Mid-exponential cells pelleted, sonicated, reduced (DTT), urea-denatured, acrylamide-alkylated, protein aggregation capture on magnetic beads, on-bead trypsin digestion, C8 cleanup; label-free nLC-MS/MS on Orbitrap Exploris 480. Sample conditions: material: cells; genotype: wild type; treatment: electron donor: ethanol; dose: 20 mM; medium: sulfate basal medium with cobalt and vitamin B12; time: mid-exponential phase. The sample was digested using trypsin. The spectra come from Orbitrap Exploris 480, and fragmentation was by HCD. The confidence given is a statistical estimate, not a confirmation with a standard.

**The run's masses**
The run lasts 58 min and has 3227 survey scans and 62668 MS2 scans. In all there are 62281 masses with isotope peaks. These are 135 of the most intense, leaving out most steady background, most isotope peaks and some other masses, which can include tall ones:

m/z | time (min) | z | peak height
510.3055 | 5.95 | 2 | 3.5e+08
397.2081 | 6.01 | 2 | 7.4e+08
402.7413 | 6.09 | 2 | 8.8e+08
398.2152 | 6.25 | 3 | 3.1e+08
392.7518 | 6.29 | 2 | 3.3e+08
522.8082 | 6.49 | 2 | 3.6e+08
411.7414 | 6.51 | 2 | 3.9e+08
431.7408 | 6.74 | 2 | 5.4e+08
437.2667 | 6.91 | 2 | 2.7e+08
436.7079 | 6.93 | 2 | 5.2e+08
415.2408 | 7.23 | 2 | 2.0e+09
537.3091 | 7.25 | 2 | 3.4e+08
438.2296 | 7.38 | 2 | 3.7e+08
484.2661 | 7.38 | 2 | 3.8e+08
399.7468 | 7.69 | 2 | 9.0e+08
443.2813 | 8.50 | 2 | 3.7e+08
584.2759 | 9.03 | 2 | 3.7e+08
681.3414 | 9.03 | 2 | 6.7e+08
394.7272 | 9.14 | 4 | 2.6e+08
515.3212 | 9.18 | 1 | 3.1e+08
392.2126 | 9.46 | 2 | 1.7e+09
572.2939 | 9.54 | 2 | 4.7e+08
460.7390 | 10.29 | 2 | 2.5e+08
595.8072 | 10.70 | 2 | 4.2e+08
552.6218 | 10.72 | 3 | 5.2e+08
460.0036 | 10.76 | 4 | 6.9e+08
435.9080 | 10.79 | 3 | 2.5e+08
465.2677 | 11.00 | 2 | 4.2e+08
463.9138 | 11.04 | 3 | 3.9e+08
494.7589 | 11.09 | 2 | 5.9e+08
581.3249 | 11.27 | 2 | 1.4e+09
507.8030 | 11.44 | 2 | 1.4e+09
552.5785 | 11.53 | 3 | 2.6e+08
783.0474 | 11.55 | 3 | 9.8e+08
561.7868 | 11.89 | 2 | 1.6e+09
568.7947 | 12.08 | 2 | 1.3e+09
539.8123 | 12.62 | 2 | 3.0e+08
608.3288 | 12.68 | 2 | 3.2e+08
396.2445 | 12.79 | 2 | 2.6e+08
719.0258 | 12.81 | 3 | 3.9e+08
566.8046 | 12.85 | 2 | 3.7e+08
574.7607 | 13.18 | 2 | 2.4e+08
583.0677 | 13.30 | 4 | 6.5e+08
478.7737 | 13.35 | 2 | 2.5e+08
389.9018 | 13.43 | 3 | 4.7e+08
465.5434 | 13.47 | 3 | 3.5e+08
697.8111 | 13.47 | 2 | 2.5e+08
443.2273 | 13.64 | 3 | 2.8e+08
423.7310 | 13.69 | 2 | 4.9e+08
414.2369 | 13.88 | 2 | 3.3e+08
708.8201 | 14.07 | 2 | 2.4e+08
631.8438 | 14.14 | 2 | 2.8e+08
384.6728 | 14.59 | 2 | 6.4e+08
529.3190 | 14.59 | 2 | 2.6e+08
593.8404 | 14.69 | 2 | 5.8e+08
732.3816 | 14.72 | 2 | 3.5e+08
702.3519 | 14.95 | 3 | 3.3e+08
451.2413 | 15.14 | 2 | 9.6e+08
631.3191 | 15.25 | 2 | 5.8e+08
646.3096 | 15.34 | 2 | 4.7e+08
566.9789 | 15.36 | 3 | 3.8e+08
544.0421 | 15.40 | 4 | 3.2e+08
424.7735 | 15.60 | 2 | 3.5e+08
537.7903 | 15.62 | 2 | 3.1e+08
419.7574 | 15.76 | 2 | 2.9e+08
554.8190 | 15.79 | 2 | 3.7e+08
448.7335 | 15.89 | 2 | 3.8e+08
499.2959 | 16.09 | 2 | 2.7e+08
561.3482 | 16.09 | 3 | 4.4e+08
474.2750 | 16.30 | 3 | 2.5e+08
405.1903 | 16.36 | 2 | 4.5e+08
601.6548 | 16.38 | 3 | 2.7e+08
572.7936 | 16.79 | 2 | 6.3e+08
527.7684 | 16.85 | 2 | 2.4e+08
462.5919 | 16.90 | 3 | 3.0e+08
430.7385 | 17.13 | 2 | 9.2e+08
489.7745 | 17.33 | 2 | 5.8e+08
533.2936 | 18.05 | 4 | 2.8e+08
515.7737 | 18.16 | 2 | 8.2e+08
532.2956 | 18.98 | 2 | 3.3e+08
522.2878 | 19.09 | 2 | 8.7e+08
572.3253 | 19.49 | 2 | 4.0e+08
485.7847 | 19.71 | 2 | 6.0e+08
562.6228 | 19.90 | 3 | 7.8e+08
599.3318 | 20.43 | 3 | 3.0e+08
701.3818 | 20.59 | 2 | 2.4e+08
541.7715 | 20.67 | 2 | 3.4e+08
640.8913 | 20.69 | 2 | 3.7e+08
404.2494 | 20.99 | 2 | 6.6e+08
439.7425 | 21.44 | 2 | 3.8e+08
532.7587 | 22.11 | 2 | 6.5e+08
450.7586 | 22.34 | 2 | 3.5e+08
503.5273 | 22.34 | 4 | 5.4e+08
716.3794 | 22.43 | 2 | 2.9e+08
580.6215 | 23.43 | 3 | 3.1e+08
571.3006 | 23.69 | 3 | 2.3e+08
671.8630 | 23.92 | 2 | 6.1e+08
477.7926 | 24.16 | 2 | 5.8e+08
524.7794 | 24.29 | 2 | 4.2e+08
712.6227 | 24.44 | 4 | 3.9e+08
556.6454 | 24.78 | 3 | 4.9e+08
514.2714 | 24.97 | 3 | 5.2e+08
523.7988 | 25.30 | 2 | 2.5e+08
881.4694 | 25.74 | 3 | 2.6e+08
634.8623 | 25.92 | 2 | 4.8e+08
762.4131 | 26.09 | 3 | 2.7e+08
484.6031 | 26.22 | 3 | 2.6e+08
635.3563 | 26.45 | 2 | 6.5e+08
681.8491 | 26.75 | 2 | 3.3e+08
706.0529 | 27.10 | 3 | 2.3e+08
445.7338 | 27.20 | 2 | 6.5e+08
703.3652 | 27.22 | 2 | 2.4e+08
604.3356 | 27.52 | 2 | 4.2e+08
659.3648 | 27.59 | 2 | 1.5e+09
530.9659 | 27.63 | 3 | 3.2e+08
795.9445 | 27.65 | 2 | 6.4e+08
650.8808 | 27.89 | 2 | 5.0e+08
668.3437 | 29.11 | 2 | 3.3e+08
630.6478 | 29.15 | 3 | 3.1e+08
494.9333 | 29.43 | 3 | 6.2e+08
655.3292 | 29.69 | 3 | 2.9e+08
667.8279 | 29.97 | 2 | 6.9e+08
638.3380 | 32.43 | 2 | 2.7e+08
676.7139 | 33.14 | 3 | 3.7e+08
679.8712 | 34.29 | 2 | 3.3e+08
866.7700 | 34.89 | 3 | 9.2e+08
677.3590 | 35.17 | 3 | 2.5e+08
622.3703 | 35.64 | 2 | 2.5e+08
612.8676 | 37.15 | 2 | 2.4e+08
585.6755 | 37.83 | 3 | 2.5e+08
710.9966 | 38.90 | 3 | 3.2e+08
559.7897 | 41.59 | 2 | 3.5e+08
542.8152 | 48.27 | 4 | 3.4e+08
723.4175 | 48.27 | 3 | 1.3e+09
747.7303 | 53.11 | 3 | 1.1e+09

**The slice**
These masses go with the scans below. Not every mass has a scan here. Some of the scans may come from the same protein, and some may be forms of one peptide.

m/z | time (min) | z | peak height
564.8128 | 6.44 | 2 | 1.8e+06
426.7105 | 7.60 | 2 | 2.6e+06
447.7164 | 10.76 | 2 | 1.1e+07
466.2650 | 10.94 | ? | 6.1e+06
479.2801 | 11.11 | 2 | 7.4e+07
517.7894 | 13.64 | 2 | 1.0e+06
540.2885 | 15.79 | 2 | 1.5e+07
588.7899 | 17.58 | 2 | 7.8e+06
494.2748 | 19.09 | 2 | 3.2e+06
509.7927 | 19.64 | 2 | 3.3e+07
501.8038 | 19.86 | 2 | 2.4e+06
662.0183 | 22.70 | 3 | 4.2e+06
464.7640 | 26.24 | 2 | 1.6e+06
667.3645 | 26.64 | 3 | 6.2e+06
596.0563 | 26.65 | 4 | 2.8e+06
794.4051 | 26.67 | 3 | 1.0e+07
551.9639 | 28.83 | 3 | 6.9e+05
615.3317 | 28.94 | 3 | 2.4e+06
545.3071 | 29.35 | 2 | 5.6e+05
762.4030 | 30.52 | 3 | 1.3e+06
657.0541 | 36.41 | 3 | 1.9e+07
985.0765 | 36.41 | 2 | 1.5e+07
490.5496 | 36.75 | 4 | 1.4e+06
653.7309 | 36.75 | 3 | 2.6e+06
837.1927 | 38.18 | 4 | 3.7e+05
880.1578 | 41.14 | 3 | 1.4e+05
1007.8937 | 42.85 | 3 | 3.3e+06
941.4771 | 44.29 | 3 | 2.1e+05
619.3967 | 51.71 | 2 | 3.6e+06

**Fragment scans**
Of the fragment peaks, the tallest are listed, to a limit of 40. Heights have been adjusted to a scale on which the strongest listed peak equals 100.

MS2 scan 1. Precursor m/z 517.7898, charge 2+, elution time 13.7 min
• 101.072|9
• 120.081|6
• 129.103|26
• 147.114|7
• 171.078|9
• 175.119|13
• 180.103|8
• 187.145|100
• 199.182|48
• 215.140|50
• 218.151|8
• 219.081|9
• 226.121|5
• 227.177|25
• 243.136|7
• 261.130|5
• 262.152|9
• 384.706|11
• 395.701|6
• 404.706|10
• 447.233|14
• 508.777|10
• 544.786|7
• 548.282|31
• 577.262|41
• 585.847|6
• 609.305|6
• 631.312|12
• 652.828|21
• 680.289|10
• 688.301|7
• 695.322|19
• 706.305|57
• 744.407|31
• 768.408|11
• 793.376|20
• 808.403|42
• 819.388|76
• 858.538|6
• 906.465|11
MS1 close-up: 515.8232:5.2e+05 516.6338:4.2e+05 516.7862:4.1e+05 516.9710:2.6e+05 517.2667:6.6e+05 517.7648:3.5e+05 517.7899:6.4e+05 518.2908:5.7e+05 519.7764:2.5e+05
Plausible peptides:
1) IILM(ox)TGGGTR 99%
From: Uridine kinase (C3Y92_01190, A0A4P6HHG7, Solidesulfovibrio carbinolicus)
Fragment matches: 175.12 (y1+) | 199.18 (a2+) | 227.18 (b2+) | 395.70 (y8-H2O++) | 404.71 (y8++) | 447.23 (y5+) | 508.78 (prec-H2O++) | 548.28 (y6+) | 695.32 (y7+) | 744.41 (y8-CH4SO+) | 808.40 (y8+)

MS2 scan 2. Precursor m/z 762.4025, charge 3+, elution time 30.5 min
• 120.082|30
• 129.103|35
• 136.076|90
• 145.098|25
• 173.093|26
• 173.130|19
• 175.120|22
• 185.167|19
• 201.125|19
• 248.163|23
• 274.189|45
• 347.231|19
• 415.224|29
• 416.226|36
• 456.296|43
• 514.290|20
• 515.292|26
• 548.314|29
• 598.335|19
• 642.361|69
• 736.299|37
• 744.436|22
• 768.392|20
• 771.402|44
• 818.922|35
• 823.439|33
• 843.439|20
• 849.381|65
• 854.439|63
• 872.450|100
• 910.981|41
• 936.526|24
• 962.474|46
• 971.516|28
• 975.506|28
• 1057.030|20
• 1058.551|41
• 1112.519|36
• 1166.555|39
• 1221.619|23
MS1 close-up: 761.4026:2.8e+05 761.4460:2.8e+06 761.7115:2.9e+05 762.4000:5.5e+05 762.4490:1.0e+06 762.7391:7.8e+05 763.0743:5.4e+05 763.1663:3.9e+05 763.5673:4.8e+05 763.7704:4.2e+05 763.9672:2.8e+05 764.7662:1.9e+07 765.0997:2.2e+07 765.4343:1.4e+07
Plausible peptides:
1) VLAENGPAALQYSVTEGEPALR 90%
From: Aspartate aminotransferase (C3Y92_03610, A0A4P6HHA9, Solidesulfovibrio carbinolicus)
Fragment matches: 136.08 (imm(Y)) | 173.13 (int(VT-CO)) | 175.12 (y1+) | 185.17 (a2+) | 201.13 (int(VT)) | 456.30 (y4+) | 642.36 (y6+) | 771.40 (y7+) | 823.44 (b9+) | 854.44 (y8-H2O+) | 872.45 (y8+) | 936.53 (b10+) | 971.52 (y9+) | 1058.55 (y10+) | 1221.62 (y11+)

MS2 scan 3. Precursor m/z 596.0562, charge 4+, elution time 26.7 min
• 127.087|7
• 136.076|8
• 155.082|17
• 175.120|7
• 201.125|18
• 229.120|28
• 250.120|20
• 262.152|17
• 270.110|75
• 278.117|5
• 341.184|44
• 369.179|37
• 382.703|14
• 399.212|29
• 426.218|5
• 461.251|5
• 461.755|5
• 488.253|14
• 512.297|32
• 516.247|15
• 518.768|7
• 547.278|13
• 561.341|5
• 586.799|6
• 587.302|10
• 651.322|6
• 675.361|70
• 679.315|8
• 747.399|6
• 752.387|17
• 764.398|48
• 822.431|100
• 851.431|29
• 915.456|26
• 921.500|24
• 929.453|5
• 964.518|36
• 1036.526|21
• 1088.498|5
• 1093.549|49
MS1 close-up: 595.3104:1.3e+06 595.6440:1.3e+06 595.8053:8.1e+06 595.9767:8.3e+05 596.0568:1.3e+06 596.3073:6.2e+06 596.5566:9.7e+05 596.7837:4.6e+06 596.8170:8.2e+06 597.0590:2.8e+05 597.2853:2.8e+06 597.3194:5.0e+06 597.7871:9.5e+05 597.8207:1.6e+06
Plausible peptides:
1) EQAEGGRLHIDSPLMGESLVSR 60%
From: Uridine kinase (C3Y92_01190, A0A4P6HHG7, Solidesulfovibrio carbinolicus), if the peptide is right
Fragment matches: 175.12 (y1+) | 262.15 (y2+) | 561.34 (y5+) | 747.40 (y7+) | 752.39 (b14++)
Probable second peptide in the scan: QM(ox)SLLLRRPPGREAYPGDVFYLHSR, 5+, precursor 595.72. Ions: 399.21 (y3+) | 512.30 (y4+) | 675.36 (y5+) | 822.43 (y6+) | 921.50 (y7+) | 1036.53 (y8+) | 1093.55 (y9+)

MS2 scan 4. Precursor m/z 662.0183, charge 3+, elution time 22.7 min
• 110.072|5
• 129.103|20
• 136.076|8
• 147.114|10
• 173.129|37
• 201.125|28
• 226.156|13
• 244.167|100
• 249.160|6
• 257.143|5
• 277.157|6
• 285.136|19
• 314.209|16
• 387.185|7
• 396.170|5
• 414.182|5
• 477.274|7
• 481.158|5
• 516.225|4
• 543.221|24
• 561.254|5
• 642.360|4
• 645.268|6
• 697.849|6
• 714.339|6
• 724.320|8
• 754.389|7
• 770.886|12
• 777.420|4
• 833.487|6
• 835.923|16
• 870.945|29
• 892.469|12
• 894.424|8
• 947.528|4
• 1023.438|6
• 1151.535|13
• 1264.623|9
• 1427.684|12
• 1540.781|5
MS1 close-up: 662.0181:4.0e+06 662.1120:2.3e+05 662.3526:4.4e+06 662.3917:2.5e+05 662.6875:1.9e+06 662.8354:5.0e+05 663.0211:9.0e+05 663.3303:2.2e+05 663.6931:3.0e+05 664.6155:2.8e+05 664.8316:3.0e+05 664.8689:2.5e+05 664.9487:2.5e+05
Plausible peptides:
1) SLIYLKDEKGLYSDDPK 99%
From: Uridine kinase (C3Y92_01190, A0A4P6HHG7, Solidesulfovibrio carbinolicus)
Fragment matches: 129.10 (y1-H2O+) | 136.08 (imm(Y)) | 147.11 (y1+) | 173.13 (a2+) | 201.13 (b2+) | 226.16 (y2-H2O+) | 244.17 (y2+) | 249.16 (int(IY-CO)) | 277.16 (int(IY)) | 314.21 (b3+) | 477.27 (b4+) | 481.16 (int(YSDD)) | 561.25 (y5+) | 697.85 (y12++) | 724.32 (y6+) | 754.39 (y13++) | 833.49 (b7+) | 835.92 (y14++) | 870.95 (b15++) | 892.47 (y15++) | 894.42 (y8+)

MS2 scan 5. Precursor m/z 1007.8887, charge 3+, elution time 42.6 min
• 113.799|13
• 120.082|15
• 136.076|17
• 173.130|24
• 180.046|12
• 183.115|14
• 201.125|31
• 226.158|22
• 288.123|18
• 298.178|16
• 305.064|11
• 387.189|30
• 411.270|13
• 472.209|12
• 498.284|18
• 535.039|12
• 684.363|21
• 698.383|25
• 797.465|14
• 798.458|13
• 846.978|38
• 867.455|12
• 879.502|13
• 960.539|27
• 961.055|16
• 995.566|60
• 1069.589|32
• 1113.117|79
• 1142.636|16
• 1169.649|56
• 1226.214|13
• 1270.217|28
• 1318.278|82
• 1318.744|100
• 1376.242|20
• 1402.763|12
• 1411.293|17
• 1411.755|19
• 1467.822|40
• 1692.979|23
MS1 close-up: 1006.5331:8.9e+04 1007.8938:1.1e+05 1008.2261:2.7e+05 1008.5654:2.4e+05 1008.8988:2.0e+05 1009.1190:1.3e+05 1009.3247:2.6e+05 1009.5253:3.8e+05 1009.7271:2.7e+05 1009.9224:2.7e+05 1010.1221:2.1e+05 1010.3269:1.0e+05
Plausible peptides:
1) VTADPSIISFAGGLPKPDLFPTGPIAAAAAR 90%
From: Aspartate aminotransferase (C3Y92_03610, A0A4P6HHA9, Solidesulfovibrio carbinolicus)
Fragment matches: 120.08 (imm(F)) | 173.13 (a2+) | 183.12 (b2-H2O+) | 201.13 (b2+) | 226.16 (int(PK)) | 298.18 (int(PSI)) | 387.19 (b4+) | 498.28 (y11++) | 684.36 (b7+) | 797.47 (y9+) | 798.46 (y16++) | 846.98 (y17++) | 960.54 (y20++) | 995.57 (y11+) | 1069.59 (y22++) | 1113.12 (b22++) | 1142.64 (y12+) | 1169.65 (y24++) | 1226.21 (y25++) | 1402.76 (y29-NH3++) | 1411.29 (y29++) | 1467.82 (y15+)

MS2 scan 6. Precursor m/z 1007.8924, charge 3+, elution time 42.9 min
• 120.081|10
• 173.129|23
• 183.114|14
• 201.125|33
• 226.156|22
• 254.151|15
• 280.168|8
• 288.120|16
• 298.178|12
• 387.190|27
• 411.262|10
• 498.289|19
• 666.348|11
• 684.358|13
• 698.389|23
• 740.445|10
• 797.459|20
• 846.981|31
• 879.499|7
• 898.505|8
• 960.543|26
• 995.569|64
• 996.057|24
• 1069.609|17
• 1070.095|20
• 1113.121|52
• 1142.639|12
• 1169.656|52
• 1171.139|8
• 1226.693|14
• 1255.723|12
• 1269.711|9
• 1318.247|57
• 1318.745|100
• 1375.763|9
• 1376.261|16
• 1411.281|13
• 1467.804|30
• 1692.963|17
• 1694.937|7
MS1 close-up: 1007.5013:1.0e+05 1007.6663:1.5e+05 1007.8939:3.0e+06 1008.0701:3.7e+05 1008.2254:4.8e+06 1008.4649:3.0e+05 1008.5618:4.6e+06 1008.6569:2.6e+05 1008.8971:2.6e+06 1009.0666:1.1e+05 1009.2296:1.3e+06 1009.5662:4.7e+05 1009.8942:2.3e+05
The same precursor as scan 5 and at about the same time. Recurring here: scan 5's y11++, y12+, y15+, y17++, y20++, y22++, y24++ and y29++.
Plausible peptides:
1) VTADPSIISFAGGLPKPDLFPTGPIAAAAAR 99%
From: Aspartate aminotransferase (C3Y92_03610, A0A4P6HHA9, Solidesulfovibrio carbinolicus)
Fragment matches: 120.08 (imm(F)) | 173.13 (a2+) | 183.11 (b2-H2O+) | 201.13 (b2+) | 226.16 (int(PK)) | 254.15 (b3-H2O+) | 280.17 (int(PSI-H2O)) | 288.12 (int(TAD)) | 298.18 (int(PSI)) | 387.19 (b4+) | 411.26 (int(PSII)) | 498.29 (y11++) | 666.35 (b7-H2O+) | 684.36 (b7+) | 698.39 (int(PKPDLF)) | 740.45 (y8+) | 797.46 (y9+) | 846.98 (y17++) | 898.51 (y10+) | 960.54 (y20++) | 995.57 (y11+) | 996.06 (y21++) | 1069.61 (y22++) | 1113.12 (y23++) | 1142.64 (y12+) | 1169.66 (y24++) | 1255.72 (y13+) | 1269.71 (y26++) | 1318.25 (y27++) | 1318.75 (y27++ isotope) | 1375.76 (y28++) | 1376.26 (y28++ isotope) | 1411.28 (y29++) | 1467.80 (y15+) | 1692.96 (y17+)

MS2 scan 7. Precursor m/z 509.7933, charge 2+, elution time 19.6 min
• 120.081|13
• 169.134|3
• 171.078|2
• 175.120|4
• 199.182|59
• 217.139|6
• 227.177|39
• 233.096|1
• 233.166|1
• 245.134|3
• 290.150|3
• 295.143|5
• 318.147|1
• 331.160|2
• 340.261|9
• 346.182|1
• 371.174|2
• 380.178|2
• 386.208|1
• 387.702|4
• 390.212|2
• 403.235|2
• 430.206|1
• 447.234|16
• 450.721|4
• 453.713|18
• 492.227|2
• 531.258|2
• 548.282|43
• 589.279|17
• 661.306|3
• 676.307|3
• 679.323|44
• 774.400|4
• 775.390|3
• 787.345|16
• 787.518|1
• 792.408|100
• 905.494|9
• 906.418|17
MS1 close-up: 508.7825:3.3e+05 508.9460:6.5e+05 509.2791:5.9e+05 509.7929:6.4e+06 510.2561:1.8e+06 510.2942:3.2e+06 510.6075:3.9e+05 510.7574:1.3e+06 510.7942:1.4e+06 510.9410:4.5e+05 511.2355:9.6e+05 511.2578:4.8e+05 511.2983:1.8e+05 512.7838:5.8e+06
Against scan 1, the neutral mass is about 15.99 Da lighter. The peaks in common include scan 1's b2+, y1+, y5+ and y6+. Shifted by that mass: scan 1's y7+ to 679.32, y8+ to 792.41.
Plausible peptides:
1) IILMTGGGTR 99%
From: Uridine kinase (C3Y92_01190, A0A4P6HHG7, Solidesulfovibrio carbinolicus)
Fragment matches: 175.12 (y1+) | 199.18 (a2+) | 217.14 (int(LM-CO)) | 227.18 (b2+) | 233.10 (int(MT)) | 245.13 (int(LM)) | 331.16 (y7-H2O++) | 340.26 (b3+) | 346.18 (int(LMT)) | 387.70 (y8-H2O++) | 390.21 (y4+) | 430.21 (y5-NH3+) | 447.23 (y5+) | 531.26 (y6-NH3+) | 548.28 (y6+) | 679.32 (y7+) | 774.40 (y8-H2O+) | 792.41 (y8+) | 905.49 (y9+)

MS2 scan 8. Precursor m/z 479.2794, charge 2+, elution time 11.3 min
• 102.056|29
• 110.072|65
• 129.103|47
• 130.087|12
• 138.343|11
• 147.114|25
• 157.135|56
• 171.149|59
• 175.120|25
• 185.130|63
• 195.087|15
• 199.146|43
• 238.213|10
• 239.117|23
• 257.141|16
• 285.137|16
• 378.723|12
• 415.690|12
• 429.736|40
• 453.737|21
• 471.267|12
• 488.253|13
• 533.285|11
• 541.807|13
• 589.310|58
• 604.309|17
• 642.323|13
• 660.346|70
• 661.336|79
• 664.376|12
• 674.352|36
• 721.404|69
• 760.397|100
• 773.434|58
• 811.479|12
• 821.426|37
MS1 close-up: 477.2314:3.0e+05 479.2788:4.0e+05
Plausible peptides:
1) ALLATQGQR 95%
From: Uridine kinase (C3Y92_01190, A0A4P6HHG7, Solidesulfovibrio carbinolicus)
Fragment matches: 157.14 (a2+) | 175.12 (y1+) | 185.13 (b2+) | 589.31 (y5+) | 660.35 (y6+) | 773.43 (y7+)

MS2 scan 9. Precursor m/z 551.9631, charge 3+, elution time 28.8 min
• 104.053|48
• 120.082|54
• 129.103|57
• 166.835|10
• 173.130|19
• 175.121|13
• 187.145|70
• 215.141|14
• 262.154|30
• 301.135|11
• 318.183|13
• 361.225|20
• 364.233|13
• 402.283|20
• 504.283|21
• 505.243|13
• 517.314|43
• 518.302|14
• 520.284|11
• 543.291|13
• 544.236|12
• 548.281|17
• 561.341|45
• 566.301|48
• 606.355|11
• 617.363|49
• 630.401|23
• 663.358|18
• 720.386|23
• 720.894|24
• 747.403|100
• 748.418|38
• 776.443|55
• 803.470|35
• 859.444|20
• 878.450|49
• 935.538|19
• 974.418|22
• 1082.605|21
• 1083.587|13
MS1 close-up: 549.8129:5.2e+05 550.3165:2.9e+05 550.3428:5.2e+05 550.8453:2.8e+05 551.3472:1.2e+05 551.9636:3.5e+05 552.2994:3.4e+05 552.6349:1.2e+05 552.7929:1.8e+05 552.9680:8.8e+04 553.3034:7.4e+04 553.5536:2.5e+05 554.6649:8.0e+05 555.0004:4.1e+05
Plausible peptides:
1) LHIDSPLMGESLVSR 99%
From: Uridine kinase (C3Y92_01190, A0A4P6HHG7, Solidesulfovibrio carbinolicus)
Fragment matches: 104.05 (imm(M)) | 175.12 (y1+) | 262.15 (y2+) | 361.23 (y3+) | 364.23 (b3+) | 548.28 (b5-H2O+) | 561.34 (y5+) | 566.30 (b5+) | 663.36 (b6+) | 747.40 (y7+) | 776.44 (b7+) | 878.45 (y8+)

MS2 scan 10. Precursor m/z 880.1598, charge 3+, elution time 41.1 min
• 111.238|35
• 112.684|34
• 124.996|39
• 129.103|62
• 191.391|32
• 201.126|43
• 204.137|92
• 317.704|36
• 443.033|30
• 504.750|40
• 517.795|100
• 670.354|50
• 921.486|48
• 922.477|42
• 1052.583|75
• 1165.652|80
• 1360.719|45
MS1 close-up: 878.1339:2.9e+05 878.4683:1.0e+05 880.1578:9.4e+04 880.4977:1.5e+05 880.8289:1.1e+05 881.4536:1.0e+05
Plausible peptides:
1) RGLDIDPATILITNGSQQSLDLLGK 60%
From: Aspartate aminotransferase (C3Y92_03610, A0A4P6HHA9, Solidesulfovibrio carbinolicus), if the peptide is right
Fragment matches: 129.10 (y1-H2O+) | 201.13 (int(SL)) | 204.14 (y2+) | 517.80 (b10-H2O++) | 670.35 (b6+) | 921.49 (b9-H2O+) | 922.48 (b9-NH3+) | 1052.58 (b10+) | 1165.65 (b11+) | 1360.72 (y13+)

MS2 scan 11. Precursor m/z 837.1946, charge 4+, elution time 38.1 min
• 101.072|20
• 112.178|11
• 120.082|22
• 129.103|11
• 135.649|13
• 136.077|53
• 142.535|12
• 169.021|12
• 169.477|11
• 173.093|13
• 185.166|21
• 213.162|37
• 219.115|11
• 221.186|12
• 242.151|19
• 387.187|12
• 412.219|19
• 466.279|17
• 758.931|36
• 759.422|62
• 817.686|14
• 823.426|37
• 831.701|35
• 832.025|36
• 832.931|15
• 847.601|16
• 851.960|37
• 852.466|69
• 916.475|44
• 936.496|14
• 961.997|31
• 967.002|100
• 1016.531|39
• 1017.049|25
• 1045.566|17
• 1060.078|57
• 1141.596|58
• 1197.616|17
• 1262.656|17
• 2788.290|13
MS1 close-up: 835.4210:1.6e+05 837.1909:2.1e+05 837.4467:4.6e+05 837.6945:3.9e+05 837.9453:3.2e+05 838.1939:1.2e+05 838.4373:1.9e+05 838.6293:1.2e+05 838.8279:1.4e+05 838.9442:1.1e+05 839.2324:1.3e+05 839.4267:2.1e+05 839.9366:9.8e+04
Plausible peptides:
1) VLAENGPAALQYSVTEGEPALRQWIADRYK 90%
From: Aspartate aminotransferase (C3Y92_03610, A0A4P6HHA9, Solidesulfovibrio carbinolicus)
Fragment matches: 101.07 (imm(Q)) | 129.10 (y1-H2O+) | 136.08 (imm(Y)) | 185.17 (a2+) | 213.16 (b2+) | 242.15 (int(LQ)) | 387.19 (int(VTEG)) | 466.28 (y3+) | 758.93 (y12++) | 823.43 (b9+) | 832.93 (prec-NH3++++) | 851.96 (y14++) | 852.47 (y14++ isotope) | 916.48 (y15++) | 967.00 (y16++) | 1016.53 (y17++) | 1141.60 (y19++)

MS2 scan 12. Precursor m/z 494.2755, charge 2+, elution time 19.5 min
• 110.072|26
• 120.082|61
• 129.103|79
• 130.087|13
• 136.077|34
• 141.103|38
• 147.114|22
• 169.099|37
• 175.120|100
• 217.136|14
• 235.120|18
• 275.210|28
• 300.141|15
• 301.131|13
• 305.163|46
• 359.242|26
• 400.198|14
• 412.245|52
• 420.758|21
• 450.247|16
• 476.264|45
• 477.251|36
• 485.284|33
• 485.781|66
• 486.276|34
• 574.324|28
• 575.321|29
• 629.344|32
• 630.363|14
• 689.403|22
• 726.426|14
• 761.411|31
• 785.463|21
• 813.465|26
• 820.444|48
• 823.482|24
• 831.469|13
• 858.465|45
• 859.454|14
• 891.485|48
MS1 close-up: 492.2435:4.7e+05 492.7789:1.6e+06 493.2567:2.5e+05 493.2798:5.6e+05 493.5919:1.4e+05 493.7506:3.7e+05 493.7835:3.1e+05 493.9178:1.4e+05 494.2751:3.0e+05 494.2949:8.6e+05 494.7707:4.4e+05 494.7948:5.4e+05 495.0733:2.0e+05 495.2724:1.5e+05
Plausible peptides:
1) KPFTPAGNR 40%
2) QVERVGGNK via the M+1 peak 20%
From: Uncharacterized protein (GFC01_09515, A0A6N7IR17, Desulfofundulus thermobenzoicus), if the peptide is right
Fragment matches (first sequence): 120.08 (imm(F)) | 175.12 (y1+) | 400.20 (y4-NH3+) | 859.45 (y8+)

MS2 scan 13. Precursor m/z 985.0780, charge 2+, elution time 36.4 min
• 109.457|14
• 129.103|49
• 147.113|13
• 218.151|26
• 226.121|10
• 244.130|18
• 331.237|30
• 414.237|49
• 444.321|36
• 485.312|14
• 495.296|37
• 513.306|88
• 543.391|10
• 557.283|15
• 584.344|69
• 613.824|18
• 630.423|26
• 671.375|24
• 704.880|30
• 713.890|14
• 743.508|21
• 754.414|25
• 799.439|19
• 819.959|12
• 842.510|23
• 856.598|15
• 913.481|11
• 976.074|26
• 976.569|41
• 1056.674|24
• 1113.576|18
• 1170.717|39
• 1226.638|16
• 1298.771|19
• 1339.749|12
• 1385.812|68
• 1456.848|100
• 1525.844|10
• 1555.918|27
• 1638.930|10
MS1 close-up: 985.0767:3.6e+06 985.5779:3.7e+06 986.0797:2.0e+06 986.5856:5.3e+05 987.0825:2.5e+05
Plausible peptides:
1) LGDKVASQNAEILSVLLAK 99%
From: Uridine kinase (C3Y92_01190, A0A4P6HHG7, Solidesulfovibrio carbinolicus)
Fragment matches: 129.10 (y1-H2O+) | 147.11 (y1+) | 218.15 (y2+) | 244.13 (int(DK)) | 331.24 (y3+) | 414.24 (b4+) | 444.32 (y4+) | 485.31 (a5+) | 495.30 (b5-H2O+) | 513.31 (b5+) | 543.39 (y5+) | 557.28 (b11++) | 584.34 (b6+) | 613.82 (b12++) | 630.42 (y6+) | 671.38 (b7+) | 704.88 (b14-H2O++) | 713.89 (b14++) | 743.51 (y7+) | 754.41 (b15-H2O++) | 799.44 (b8+) | 819.96 (b16++) | 842.51 (y16++) | 856.60 (y8+) | 913.48 (b9+) | 976.07 (prec-H2O++) | 976.57 (prec-NH3++) | 1056.67 (y10+) | 1170.72 (y11+) | 1226.64 (b12+) | 1298.77 (y12+) | 1385.81 (y13+) | 1456.85 (y14+) | 1525.84 (b15+) | 1555.92 (y15+) | 1638.93 (b16+)

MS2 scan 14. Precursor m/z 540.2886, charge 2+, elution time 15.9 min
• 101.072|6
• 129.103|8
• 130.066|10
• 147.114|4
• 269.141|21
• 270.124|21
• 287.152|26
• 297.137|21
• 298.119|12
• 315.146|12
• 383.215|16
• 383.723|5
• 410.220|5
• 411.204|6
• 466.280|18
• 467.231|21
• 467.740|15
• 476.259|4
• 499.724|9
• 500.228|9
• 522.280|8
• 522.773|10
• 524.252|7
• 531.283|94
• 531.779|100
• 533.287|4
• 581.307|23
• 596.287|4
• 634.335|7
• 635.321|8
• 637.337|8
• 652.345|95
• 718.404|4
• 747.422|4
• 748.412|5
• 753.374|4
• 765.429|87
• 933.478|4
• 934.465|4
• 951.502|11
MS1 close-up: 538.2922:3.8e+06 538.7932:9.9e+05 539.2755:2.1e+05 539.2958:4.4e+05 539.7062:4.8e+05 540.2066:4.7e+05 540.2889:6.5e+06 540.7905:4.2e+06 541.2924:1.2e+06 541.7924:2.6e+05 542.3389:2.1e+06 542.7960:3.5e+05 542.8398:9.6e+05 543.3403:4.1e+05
Plausible peptides:
1) QWIADRYK 99%
From: Aspartate aminotransferase (C3Y92_03610, A0A4P6HHA9, Solidesulfovibrio carbinolicus)
Fragment matches: 101.07 (a1+) | 129.10 (y1-H2O+) | 147.11 (y1+) | 287.15 (a2+) | 297.14 (b2-H2O+) | 298.12 (b2-NH3+) | 315.15 (b2+) | 383.22 (y6++) | 410.22 (b3-H2O+) | 411.20 (b3-NH3+) | 466.28 (y3+) | 467.23 (b7++) | 467.74 (y7-NH3++) | 476.26 (y7++) | 531.28 (prec-H2O++) | 531.78 (prec-NH3++) | 581.31 (y4+) | 596.29 (b5-H2O+) | 634.34 (y5-H2O+) | 635.32 (y5-NH3+) | 652.35 (y5+) | 747.42 (y6-H2O+) | 748.41 (y6-NH3+) | 753.37 (b6-NH3+) | 765.43 (y6+) | 951.50 (y7+)

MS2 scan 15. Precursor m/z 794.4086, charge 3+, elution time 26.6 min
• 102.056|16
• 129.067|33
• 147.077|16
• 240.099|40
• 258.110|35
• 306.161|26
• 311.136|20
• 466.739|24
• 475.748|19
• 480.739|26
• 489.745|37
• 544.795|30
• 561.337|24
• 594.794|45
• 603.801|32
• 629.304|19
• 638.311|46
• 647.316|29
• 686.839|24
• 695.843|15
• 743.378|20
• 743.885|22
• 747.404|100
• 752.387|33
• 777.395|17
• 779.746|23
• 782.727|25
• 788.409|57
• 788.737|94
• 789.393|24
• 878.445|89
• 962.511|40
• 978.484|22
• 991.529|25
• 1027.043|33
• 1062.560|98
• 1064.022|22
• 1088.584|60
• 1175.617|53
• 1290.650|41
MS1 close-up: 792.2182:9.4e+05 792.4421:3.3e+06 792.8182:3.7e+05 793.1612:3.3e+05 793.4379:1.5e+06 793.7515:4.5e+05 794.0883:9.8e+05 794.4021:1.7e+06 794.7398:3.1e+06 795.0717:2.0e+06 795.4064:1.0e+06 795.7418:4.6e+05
Relative to scan 9, the neutral mass is about 727.34 Da heavier. Recurring here: scan 9's y5+, y7+ and y8+. Shifted by that mass: that scan's y3+ to 1088.58 (y10+ here).
Plausible peptides:
1) EQAEGGRLHIDSPLMGESLVSR 99%
From: Uridine kinase (C3Y92_01190, A0A4P6HHG7, Solidesulfovibrio carbinolicus)
Fragment matches: 102.06 (a1+) | 240.10 (b2-H2O+) | 258.11 (b2+) | 311.14 (b3-H2O+) | 480.74 (b9-H2O++) | 489.75 (b9++) | 544.80 (y10++) | 561.34 (y5+) | 594.79 (b11-H2O++) | 603.80 (b11++) | 638.31 (b12-H2O++) | 647.32 (b12++) | 686.84 (b13-H2O++) | 695.84 (b13++) | 743.38 (b14-H2O++) | 743.89 (b14-H2O++ isotope) | 747.40 (y7+) | 752.39 (b14++) | 788.41 (prec-H2O+++) | 788.74 (prec-NH3+++) | 878.45 (y8+) | 962.51 (y18++) | 978.48 (b9+) | 991.53 (y9+) | 1027.04 (y19++) | 1062.56 (y20++) | 1088.58 (y10+) | 1175.62 (y11+) | 1290.65 (y12+)

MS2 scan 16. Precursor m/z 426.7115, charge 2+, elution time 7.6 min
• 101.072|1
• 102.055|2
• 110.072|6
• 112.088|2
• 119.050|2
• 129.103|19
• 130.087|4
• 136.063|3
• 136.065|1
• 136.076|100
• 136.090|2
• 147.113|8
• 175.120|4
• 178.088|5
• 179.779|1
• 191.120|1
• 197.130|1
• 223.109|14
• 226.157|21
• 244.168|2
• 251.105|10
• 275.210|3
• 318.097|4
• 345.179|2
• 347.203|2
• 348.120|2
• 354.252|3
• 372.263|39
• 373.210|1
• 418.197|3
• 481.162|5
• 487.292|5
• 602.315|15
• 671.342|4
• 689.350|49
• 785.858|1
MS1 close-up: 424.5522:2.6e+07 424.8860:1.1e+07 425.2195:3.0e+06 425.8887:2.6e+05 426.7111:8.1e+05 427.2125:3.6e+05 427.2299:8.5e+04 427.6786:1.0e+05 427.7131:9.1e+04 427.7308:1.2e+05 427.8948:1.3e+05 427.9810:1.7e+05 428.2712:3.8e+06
Plausible peptides:
1) YSDDPKK 99%
From: Uridine kinase (C3Y92_01190, A0A4P6HHG7, Solidesulfovibrio carbinolicus)
Fragment matches: 129.10 (y1-H2O+) | 130.09 (y1-NH3+) | 136.08 (imm(Y)) | 147.11 (y1+) | 223.11 (a2+) | 226.16 (int(PK)) | 251.11 (b2+) | 275.21 (y2+) | 318.10 (int(SDD)) | 345.18 (y6++) | 348.12 (b3-H2O+) | 354.25 (y3-H2O+) | 372.26 (y3+) | 418.20 (prec-NH3++) | 481.16 (b4+) | 487.29 (y4+) | 602.32 (y5+) | 671.34 (y6-H2O+) | 689.35 (y6+)

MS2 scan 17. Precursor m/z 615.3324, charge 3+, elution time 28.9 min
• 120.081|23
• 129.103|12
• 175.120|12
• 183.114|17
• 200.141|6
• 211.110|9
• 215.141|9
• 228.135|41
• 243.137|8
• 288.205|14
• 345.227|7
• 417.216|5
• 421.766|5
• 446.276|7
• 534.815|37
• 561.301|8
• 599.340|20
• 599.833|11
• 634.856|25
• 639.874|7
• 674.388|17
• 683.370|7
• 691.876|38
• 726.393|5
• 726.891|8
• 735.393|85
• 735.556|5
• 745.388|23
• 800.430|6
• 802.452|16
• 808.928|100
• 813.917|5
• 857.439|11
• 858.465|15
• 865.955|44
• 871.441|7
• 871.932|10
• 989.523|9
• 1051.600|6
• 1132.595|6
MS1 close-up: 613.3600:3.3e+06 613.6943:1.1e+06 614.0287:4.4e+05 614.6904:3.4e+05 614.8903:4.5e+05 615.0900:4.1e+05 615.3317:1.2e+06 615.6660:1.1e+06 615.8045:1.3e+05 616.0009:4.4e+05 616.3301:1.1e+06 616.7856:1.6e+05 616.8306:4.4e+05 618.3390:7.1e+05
Plausible peptides:
1) LNFSNAEPERIVEGIR 99%
From: Aspartate aminotransferase (C3Y92_03610, A0A4P6HHA9, Solidesulfovibrio carbinolicus)
Fragment matches: 120.08 (imm(F)) | 175.12 (y1+) | 200.14 (a2+) | 211.11 (b2-NH3+) | 228.14 (b2+) | 288.21 (y2+) | 345.23 (y3+) | 421.77 (y7++) | 534.82 (y9++) | 599.34 (y10++) | 634.86 (y11++) | 683.37 (y12-NH3++) | 691.88 (y12++) | 726.39 (y13-H2O++) | 726.89 (y13-H2O++ isotope) | 735.39 (y13++) | 808.93 (y14++) | 857.44 (y15-NH3++) | 865.96 (y15++) | 1051.60 (y9-NH3+)

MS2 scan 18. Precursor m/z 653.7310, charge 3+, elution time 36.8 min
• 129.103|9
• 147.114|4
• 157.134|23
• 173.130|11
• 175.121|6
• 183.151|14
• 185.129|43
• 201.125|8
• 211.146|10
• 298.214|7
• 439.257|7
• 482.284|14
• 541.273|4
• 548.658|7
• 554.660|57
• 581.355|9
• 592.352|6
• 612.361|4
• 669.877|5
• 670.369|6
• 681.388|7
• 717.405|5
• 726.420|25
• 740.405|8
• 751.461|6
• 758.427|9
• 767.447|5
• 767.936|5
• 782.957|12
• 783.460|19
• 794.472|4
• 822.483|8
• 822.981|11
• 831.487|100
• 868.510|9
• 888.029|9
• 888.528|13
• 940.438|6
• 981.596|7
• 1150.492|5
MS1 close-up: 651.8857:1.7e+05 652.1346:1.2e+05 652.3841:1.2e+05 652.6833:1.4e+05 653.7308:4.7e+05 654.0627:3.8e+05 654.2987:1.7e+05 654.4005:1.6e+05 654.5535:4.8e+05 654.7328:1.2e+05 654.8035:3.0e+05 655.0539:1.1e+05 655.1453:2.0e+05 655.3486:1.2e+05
Plausible peptides:
1) ALLPILDELLKAKEQHK 99%
From: Uridine kinase (C3Y92_01190, A0A4P6HHG7, Solidesulfovibrio carbinolicus)
Fragment matches: 129.10 (y1-H2O+) | 147.11 (y1+) | 157.13 (a2+) | 183.15 (int(LP-CO)) | 185.13 (b2+) | 211.15 (int(LP)) | 298.21 (b3+) | 439.26 (int(PILD)) | 541.27 (y4+) | 554.66 (y14+++) | 592.35 (y15+++) | 612.36 (y10++) | 669.88 (y11++) | 681.39 (int(PILDEL)) | 717.41 (y12-H2O++) | 726.42 (y12++) | 740.41 (y6+) | 782.96 (y13++) | 783.46 (y13++ isotope) | 822.48 (y14-H2O++) | 822.98 (y14-NH3++) | 831.49 (y14++) | 868.51 (y7+) | 888.03 (y15++) | 888.53 (y15++ isotope) | 981.60 (y8+)

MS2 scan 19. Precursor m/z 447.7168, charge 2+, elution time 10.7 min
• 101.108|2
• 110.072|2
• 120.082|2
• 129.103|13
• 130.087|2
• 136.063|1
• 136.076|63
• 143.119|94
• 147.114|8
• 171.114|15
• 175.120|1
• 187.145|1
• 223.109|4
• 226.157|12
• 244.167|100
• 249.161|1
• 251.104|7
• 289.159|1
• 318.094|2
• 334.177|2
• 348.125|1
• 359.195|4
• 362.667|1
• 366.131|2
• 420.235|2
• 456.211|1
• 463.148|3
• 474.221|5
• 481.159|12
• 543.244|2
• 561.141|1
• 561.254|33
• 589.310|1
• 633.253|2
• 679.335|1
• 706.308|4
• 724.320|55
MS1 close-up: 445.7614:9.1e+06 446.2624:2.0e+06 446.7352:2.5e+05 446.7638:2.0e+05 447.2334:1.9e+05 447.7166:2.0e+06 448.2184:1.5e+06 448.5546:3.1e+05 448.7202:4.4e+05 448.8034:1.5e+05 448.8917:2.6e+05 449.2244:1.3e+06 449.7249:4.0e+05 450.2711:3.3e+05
Relative to scan 4, the neutral mass is about 1089.61 Da lighter. The peaks in common include that scan's y1+, y2+, y5+ and y6+.
Plausible peptides:
1) GLYSDDPK 99%
From: Uridine kinase (C3Y92_01190, A0A4P6HHG7, Solidesulfovibrio carbinolicus)
Fragment matches: 101.11 (imm(K)) | 129.10 (y1-H2O+) | 130.09 (y1-NH3+) | 136.08 (imm(Y)) | 143.12 (a2+) | 147.11 (y1+) | 171.11 (b2+) | 223.11 (int(YS-CO)) | 226.16 (y2-H2O+) | 244.17 (y2+) | 251.10 (int(YS)) | 318.09 (int(SDD)) | 334.18 (b3+) | 359.20 (y3+) | 362.67 (y6++) | 366.13 (int(YSD)) | 456.21 (y4-H2O+) | 474.22 (y4+) | 481.16 (int(YSDD)) | 543.24 (y5-H2O+) | 561.25 (y5+) | 633.25 (b6-H2O+) | 706.31 (y6-H2O+) | 724.32 (y6+)

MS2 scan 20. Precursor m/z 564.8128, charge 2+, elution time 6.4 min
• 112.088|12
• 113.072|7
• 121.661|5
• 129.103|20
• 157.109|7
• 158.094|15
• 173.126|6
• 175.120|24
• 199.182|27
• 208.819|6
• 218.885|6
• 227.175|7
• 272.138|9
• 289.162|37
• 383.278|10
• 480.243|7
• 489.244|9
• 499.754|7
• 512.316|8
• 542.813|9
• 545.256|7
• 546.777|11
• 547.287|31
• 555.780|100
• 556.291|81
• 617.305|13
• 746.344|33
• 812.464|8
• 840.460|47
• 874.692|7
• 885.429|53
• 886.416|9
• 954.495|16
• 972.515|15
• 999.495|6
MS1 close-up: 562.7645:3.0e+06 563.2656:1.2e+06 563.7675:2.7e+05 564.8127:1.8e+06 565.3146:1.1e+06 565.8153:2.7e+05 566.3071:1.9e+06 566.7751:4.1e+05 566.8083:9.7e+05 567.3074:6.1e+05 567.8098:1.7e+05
Plausible peptides:
1) LIREQAEGGR 99%
From: Uridine kinase (C3Y92_01190, A0A4P6HHG7, Solidesulfovibrio carbinolicus)
Fragment matches: 112.09 (imm(R-NH3)) | 157.11 (y1-H2O+) | 158.09 (y1-NH3+) | 175.12 (y1+) | 199.18 (a2+) | 227.18 (b2+) | 272.14 (y3-NH3+) | 289.16 (y3+) | 383.28 (b3+) | 489.24 (y5+) | 499.75 (y9-NH3++) | 512.32 (b4+) | 556.29 (prec-NH3++) | 617.31 (y6+) | 746.34 (y7+) | 812.46 (a7+) | 840.46 (b7+) | 885.43 (y8-NH3+) | 954.50 (b9+)

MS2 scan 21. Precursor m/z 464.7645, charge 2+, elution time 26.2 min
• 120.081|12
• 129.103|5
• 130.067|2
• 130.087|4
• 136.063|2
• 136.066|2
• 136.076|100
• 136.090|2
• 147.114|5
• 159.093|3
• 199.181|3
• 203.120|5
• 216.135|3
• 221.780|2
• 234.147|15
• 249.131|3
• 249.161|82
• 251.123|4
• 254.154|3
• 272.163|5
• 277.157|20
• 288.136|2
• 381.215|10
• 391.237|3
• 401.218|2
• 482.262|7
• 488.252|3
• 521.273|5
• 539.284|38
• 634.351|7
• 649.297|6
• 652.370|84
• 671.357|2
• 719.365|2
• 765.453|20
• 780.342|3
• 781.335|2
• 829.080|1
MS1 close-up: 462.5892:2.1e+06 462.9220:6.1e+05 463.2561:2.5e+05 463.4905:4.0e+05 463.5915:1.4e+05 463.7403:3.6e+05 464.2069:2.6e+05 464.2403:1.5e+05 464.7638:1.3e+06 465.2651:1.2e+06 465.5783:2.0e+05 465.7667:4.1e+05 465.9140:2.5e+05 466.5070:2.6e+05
Plausible peptides:
1) YLLGTFSK 99%
From: Aspartate aminotransferase (C3Y92_03610, A0A4P6HHA9, Solidesulfovibrio carbinolicus)
Fragment matches: 120.08 (imm(F)) | 129.10 (y1-H2O+) | 130.09 (y1-NH3+) | 136.08 (imm(Y)) | 147.11 (y1+) | 216.14 (y2-H2O+) | 234.15 (y2+) | 249.16 (a2+) | 254.15 (int(LGT-H2O)) | 272.16 (int(LGT)) | 277.16 (b2+) | 381.22 (y3+) | 482.26 (y4+) | 521.27 (y5-H2O+) | 539.28 (y5+) | 652.37 (y6+) | 765.45 (y7+)

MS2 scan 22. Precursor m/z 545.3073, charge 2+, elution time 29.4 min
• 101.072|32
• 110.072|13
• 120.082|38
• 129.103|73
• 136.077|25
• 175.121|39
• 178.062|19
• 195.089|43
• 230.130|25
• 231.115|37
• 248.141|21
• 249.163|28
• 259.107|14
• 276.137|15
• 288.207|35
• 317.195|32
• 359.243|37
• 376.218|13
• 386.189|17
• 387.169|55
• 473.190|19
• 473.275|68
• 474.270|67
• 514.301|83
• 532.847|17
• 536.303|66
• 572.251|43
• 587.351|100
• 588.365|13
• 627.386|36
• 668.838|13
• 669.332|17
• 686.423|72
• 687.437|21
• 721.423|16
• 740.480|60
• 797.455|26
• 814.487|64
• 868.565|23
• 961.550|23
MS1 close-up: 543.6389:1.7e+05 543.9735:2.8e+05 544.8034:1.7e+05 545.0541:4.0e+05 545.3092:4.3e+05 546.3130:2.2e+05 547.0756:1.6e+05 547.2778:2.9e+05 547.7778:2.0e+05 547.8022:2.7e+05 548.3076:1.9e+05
Plausible peptides:
1) QFQVIDALR 99%
From: Uridine kinase (C3Y92_01190, A0A4P6HHG7, Solidesulfovibrio carbinolicus)
Fragment matches: 101.07 (a1+) | 120.08 (imm(F)) | 175.12 (y1+) | 248.14 (a2+) | 259.11 (b2-NH3+) | 276.14 (b2+) | 288.21 (y2+) | 359.24 (y3+) | 386.19 (b3-H2O+) | 387.17 (b3-NH3+) | 474.27 (y4+) | 536.30 (prec-H2O++) | 587.35 (y5+) | 686.42 (y6+) | 797.46 (y7-NH3+) | 814.49 (y7+) | 961.55 (y8+)

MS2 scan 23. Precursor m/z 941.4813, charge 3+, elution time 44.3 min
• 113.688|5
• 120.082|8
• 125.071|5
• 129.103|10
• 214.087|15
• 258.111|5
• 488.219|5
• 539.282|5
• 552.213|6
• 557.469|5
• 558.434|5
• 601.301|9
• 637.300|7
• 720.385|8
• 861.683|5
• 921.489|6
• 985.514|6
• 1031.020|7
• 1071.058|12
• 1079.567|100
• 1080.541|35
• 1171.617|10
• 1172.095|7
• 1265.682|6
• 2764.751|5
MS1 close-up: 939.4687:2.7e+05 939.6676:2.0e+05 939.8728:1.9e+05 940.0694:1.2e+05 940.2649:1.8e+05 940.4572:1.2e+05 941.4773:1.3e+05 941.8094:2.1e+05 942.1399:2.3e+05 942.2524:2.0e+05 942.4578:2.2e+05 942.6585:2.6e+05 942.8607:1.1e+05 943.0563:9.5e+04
Plausible peptides:
1) FM(ox)GEALPPVSAFMTQDRYLLGTFSK 60%
From: Aspartate aminotransferase (C3Y92_03610, A0A4P6HHA9, Solidesulfovibrio carbinolicus), if the peptide is right
Fragment matches: 120.08 (imm(F)) | 129.10 (y1-H2O+) | 258.11 (int(GEA)) | 539.28 (y5+) | 552.21 (b5+) | 601.30 (b6-CH4SO+) | 1031.02 (y18++) | 1171.62 (y21++)

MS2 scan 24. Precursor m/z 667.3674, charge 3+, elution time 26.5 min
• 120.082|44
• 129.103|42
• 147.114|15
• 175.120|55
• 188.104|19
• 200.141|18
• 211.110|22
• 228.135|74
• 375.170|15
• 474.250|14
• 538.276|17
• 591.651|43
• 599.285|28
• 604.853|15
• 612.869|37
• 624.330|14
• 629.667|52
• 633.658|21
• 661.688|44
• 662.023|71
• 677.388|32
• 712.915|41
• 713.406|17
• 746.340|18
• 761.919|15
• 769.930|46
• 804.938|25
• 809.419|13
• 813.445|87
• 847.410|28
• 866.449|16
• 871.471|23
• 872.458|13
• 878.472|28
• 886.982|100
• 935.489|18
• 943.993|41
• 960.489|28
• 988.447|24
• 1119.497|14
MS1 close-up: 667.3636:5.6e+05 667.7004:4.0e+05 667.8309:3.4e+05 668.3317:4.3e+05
Against scan 17, this peptide measures about 156.10 Da heavier. Shared peaks include scan 17's b2+ and y1+. Shifted by that mass, divided by the ion's charge: that scan's y9++ to 612.87 (y10++ here), y10++ to 677.39 (y11++ here), y11++ to 712.92 (y12++ here), y12++ to 769.93 (y13++ here), y13++ to 813.45 (y14++ here).
Plausible peptides:
1) LNFSNAEPERIVEGIRR 99%
From: Aspartate aminotransferase (C3Y92_03610, A0A4P6HHA9, Solidesulfovibrio carbinolicus)
Fragment matches: 120.08 (imm(F)) | 175.12 (y1+) | 200.14 (a2+) | 211.11 (b2-NH3+) | 228.14 (b2+) | 612.87 (y10++) | 629.67 (y16+++) | 661.69 (prec-NH3+++) | 662.02 (prec-NH3+++ isotope) | 677.39 (y11++) | 712.92 (y12++) | 769.93 (y13++) | 804.94 (y14-NH3++) | 813.45 (y14++) | 878.47 (y15-NH3++) | 886.98 (y15++) | 935.49 (y16-NH3++) | 943.99 (y16++)

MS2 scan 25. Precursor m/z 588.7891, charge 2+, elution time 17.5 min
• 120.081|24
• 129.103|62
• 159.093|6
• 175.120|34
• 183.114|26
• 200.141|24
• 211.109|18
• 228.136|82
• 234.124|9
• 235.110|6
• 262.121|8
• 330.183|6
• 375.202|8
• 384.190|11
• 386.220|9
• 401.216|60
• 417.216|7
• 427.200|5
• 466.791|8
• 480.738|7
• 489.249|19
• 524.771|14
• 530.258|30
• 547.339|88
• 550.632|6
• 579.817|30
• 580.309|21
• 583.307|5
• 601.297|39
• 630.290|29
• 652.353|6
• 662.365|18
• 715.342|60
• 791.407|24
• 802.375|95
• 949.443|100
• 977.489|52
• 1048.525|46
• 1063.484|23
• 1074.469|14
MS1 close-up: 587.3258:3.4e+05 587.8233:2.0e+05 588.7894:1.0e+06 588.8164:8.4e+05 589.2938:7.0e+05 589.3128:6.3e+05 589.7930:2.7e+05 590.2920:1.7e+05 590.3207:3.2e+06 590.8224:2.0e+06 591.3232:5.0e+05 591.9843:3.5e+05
Plausible peptides:
1) LNFSNAEPER 99%
From: Aspartate aminotransferase (C3Y92_03610, A0A4P6HHA9, Solidesulfovibrio carbinolicus)
Fragment matches: 120.08 (imm(F)) | 175.12 (y1+) | 200.14 (a2+) | 211.11 (b2-NH3+) | 228.14 (b2+) | 234.12 (int(NF-CO)) | 235.11 (int(FS)) | 262.12 (int(NF)) | 375.20 (b3+) | 384.19 (y3-NH3+) | 401.22 (y3+) | 530.26 (y4+) | 601.30 (y5+) | 630.29 (b6-NH3+) | 715.34 (y6+) | 802.38 (y7+) | 949.44 (y8+) | 1063.48 (y9+)

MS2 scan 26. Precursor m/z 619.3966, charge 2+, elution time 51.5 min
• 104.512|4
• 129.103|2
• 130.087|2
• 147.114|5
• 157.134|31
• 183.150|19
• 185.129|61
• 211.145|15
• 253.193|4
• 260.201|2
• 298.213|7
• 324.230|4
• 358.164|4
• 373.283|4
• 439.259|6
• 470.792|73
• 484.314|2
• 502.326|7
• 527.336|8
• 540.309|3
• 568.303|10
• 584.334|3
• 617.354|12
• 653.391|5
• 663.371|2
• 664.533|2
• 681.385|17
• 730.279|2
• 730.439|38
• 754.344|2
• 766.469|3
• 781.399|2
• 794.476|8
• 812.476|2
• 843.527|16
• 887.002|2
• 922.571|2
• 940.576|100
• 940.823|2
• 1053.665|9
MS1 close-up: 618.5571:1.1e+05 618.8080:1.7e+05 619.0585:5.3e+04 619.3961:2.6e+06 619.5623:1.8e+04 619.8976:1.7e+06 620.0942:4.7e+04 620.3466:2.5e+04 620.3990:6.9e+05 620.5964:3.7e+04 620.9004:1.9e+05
Relative to scan 18, the neutral mass is about 721.39 Da lighter. Recurring here: scan 18's b2+, b3+ and y1+. Moved by the same mass, divided by the ion's charge: scan 18's y8+ to 260.20 (y2+ here), y14++ to 470.79 (y8++ here), y15++ to 527.34 (y9++ here).
Plausible peptides:
1) ALLPILDELLK 99%
From: Uridine kinase (C3Y92_01190, A0A4P6HHG7, Solidesulfovibrio carbinolicus)
Fragment matches: 129.10 (y1-H2O+) | 130.09 (y1-NH3+) | 147.11 (y1+) | 157.13 (a2+) | 183.15 (int(LP-CO)) | 185.13 (b2+) | 211.15 (int(LP)) | 260.20 (y2+) | 298.21 (b3+) | 324.23 (int(LLP)) | 358.16 (int(LDE)) | 373.28 (y3+) | 439.26 (int(PILD)) | 470.79 (y8++) | 484.31 (y4-H2O+) | 502.33 (y4+) | 527.34 (y9++) | 568.30 (int(PILDE)) | 617.35 (y5+) | 681.39 (int(PILDEL)) | 730.44 (y6+) | 843.53 (y7+) | 922.57 (y8-H2O+) | 940.58 (y8+) | 1053.67 (y9+)

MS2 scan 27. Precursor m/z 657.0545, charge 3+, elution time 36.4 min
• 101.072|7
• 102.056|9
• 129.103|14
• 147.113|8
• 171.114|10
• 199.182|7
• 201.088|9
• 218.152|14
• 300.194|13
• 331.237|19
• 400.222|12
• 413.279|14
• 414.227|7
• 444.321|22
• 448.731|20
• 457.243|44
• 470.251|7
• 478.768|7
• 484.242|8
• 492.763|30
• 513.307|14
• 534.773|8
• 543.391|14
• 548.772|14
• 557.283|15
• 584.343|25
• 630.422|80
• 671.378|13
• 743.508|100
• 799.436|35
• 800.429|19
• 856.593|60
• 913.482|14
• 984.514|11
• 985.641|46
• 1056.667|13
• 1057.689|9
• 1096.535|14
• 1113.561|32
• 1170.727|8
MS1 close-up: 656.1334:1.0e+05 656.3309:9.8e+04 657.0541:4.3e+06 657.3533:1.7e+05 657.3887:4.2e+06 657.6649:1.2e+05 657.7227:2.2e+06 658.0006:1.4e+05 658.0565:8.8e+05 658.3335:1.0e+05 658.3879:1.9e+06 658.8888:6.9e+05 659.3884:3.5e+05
Same neutral mass as scan 13, at another charge and at about the same time. Shared peaks include that scan's y3+, y4+, y5+, y6+, y7+, y8+, y10+ and y11+.
Plausible peptides:
1) LGDKVASQNAEILSVLLAK 99%
From: Uridine kinase (C3Y92_01190, A0A4P6HHG7, Solidesulfovibrio carbinolicus)
Fragment matches: 101.07 (imm(Q)) | 102.06 (imm(E)) | 129.10 (y1-H2O+) | 147.11 (y1+) | 171.11 (b2+) | 201.09 (int(AE)) | 218.15 (y2+) | 300.19 (int(LSV)) | 331.24 (y3+) | 400.22 (b8++) | 413.28 (int(ILSV)) | 444.32 (y4+) | 448.73 (b9-NH3++) | 457.24 (b9++) | 492.76 (b10++) | 513.31 (b5+) | 543.39 (y5+) | 548.77 (b11-NH3++) | 557.28 (b11++) | 584.34 (b6+) | 630.42 (y6+) | 671.38 (b7+) | 743.51 (y7+) | 799.44 (b8+) | 856.59 (y8+) | 913.48 (b9+) | 984.51 (b10+) | 985.64 (y9+) | 1056.67 (y10+) | 1096.54 (b11-NH3+) | 1113.56 (b11+) | 1170.73 (y11+)

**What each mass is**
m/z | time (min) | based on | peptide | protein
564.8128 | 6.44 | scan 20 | LIREQAEGGR | Uridine kinase (A0A4P6HHG7)
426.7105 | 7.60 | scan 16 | YSDDPKK | Uridine kinase (A0A4P6HHG7)
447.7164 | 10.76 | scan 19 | GLYSDDPK | Uridine kinase (A0A4P6HHG7)
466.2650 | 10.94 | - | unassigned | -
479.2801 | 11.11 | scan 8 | ALLATQGQR | Uridine kinase (A0A4P6HHG7)
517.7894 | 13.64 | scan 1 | IILM(ox)TGGGTR | Uridine kinase (A0A4P6HHG7)
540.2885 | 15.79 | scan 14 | QWIADRYK | Aspartate aminotransferase (A0A4P6HHA9)
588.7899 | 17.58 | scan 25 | LNFSNAEPER | Aspartate aminotransferase (A0A4P6HHA9)
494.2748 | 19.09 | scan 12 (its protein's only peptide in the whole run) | KPFTPAGNR (only a guess) | Uncharacterized protein (A0A6N7IR17), if the peptide is right (rests on one peptide)
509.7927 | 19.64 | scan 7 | IILMTGGGTR | Uridine kinase (A0A4P6HHG7)
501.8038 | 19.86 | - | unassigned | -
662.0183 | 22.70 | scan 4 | SLIYLKDEKGLYSDDPK | Uridine kinase (A0A4P6HHG7)
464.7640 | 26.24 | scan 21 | YLLGTFSK | Aspartate aminotransferase (A0A4P6HHA9)
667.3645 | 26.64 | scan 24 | LNFSNAEPERIVEGIRR | Aspartate aminotransferase (A0A4P6HHA9)
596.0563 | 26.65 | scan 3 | EQAEGGRLHIDSPLMGESLVSR (uncertain) | Uridine kinase (A0A4P6HHG7), if the peptide is right
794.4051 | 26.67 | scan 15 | EQAEGGRLHIDSPLMGESLVSR | Uridine kinase (A0A4P6HHG7)
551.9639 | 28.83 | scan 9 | LHIDSPLMGESLVSR | Uridine kinase (A0A4P6HHG7)
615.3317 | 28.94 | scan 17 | LNFSNAEPERIVEGIR | Aspartate aminotransferase (A0A4P6HHA9)
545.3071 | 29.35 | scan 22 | QFQVIDALR | Uridine kinase (A0A4P6HHG7)
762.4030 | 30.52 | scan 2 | VLAENGPAALQYSVTEGEPALR | Aspartate aminotransferase (A0A4P6HHA9)
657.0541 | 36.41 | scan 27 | LGDKVASQNAEILSVLLAK | Uridine kinase (A0A4P6HHG7)
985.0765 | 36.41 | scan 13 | LGDKVASQNAEILSVLLAK | Uridine kinase (A0A4P6HHG7)
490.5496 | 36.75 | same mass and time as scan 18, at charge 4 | ALLPILDELLKAKEQHK | Uridine kinase (A0A4P6HHG7)
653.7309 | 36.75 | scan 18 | ALLPILDELLKAKEQHK | Uridine kinase (A0A4P6HHG7)
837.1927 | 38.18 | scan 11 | VLAENGPAALQYSVTEGEPALRQWIADRYK | Aspartate aminotransferase (A0A4P6HHA9)
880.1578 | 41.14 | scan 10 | RGLDIDPATILITNGSQQSLDLLGK (uncertain) | Aspartate aminotransferase (A0A4P6HHA9), if the peptide is right
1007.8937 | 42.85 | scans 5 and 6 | VTADPSIISFAGGLPKPDLFPTGPIAAAAAR | Aspartate aminotransferase (A0A4P6HHA9)
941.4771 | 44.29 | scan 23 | FM(ox)GEALPPVSAFMTQDRYLLGTFSK (uncertain) | Aspartate aminotransferase (A0A4P6HHA9), if the peptide is right
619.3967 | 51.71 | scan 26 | ALLPILDELLK | Uridine kinase (A0A4P6HHG7)

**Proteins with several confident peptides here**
- Scans 1, 4, 7, 8, 9, 13, 15, 16, 18, 19, 20, 22, 26 and 27: 12 peptides of Uridine kinase (C3Y92_01190, A0A4P6HHG7, Solidesulfovibrio carbinolicus). These scans cover residues 4-37, 63-89, 110-128, 193-210 and 254-262 of its 284 residues. Scan 3 may belong here too.
- Scans 2, 5, 6, 11, 14, 17, 21, 24 and 25: 8 peptides of Aspartate aminotransferase (C3Y92_03610, A0A4P6HHA9, Solidesulfovibrio carbinolicus). These scans cover residues 22-82, 227-234 and 366-382 of its 402 residues. Scans 10 and 23 may belong here too.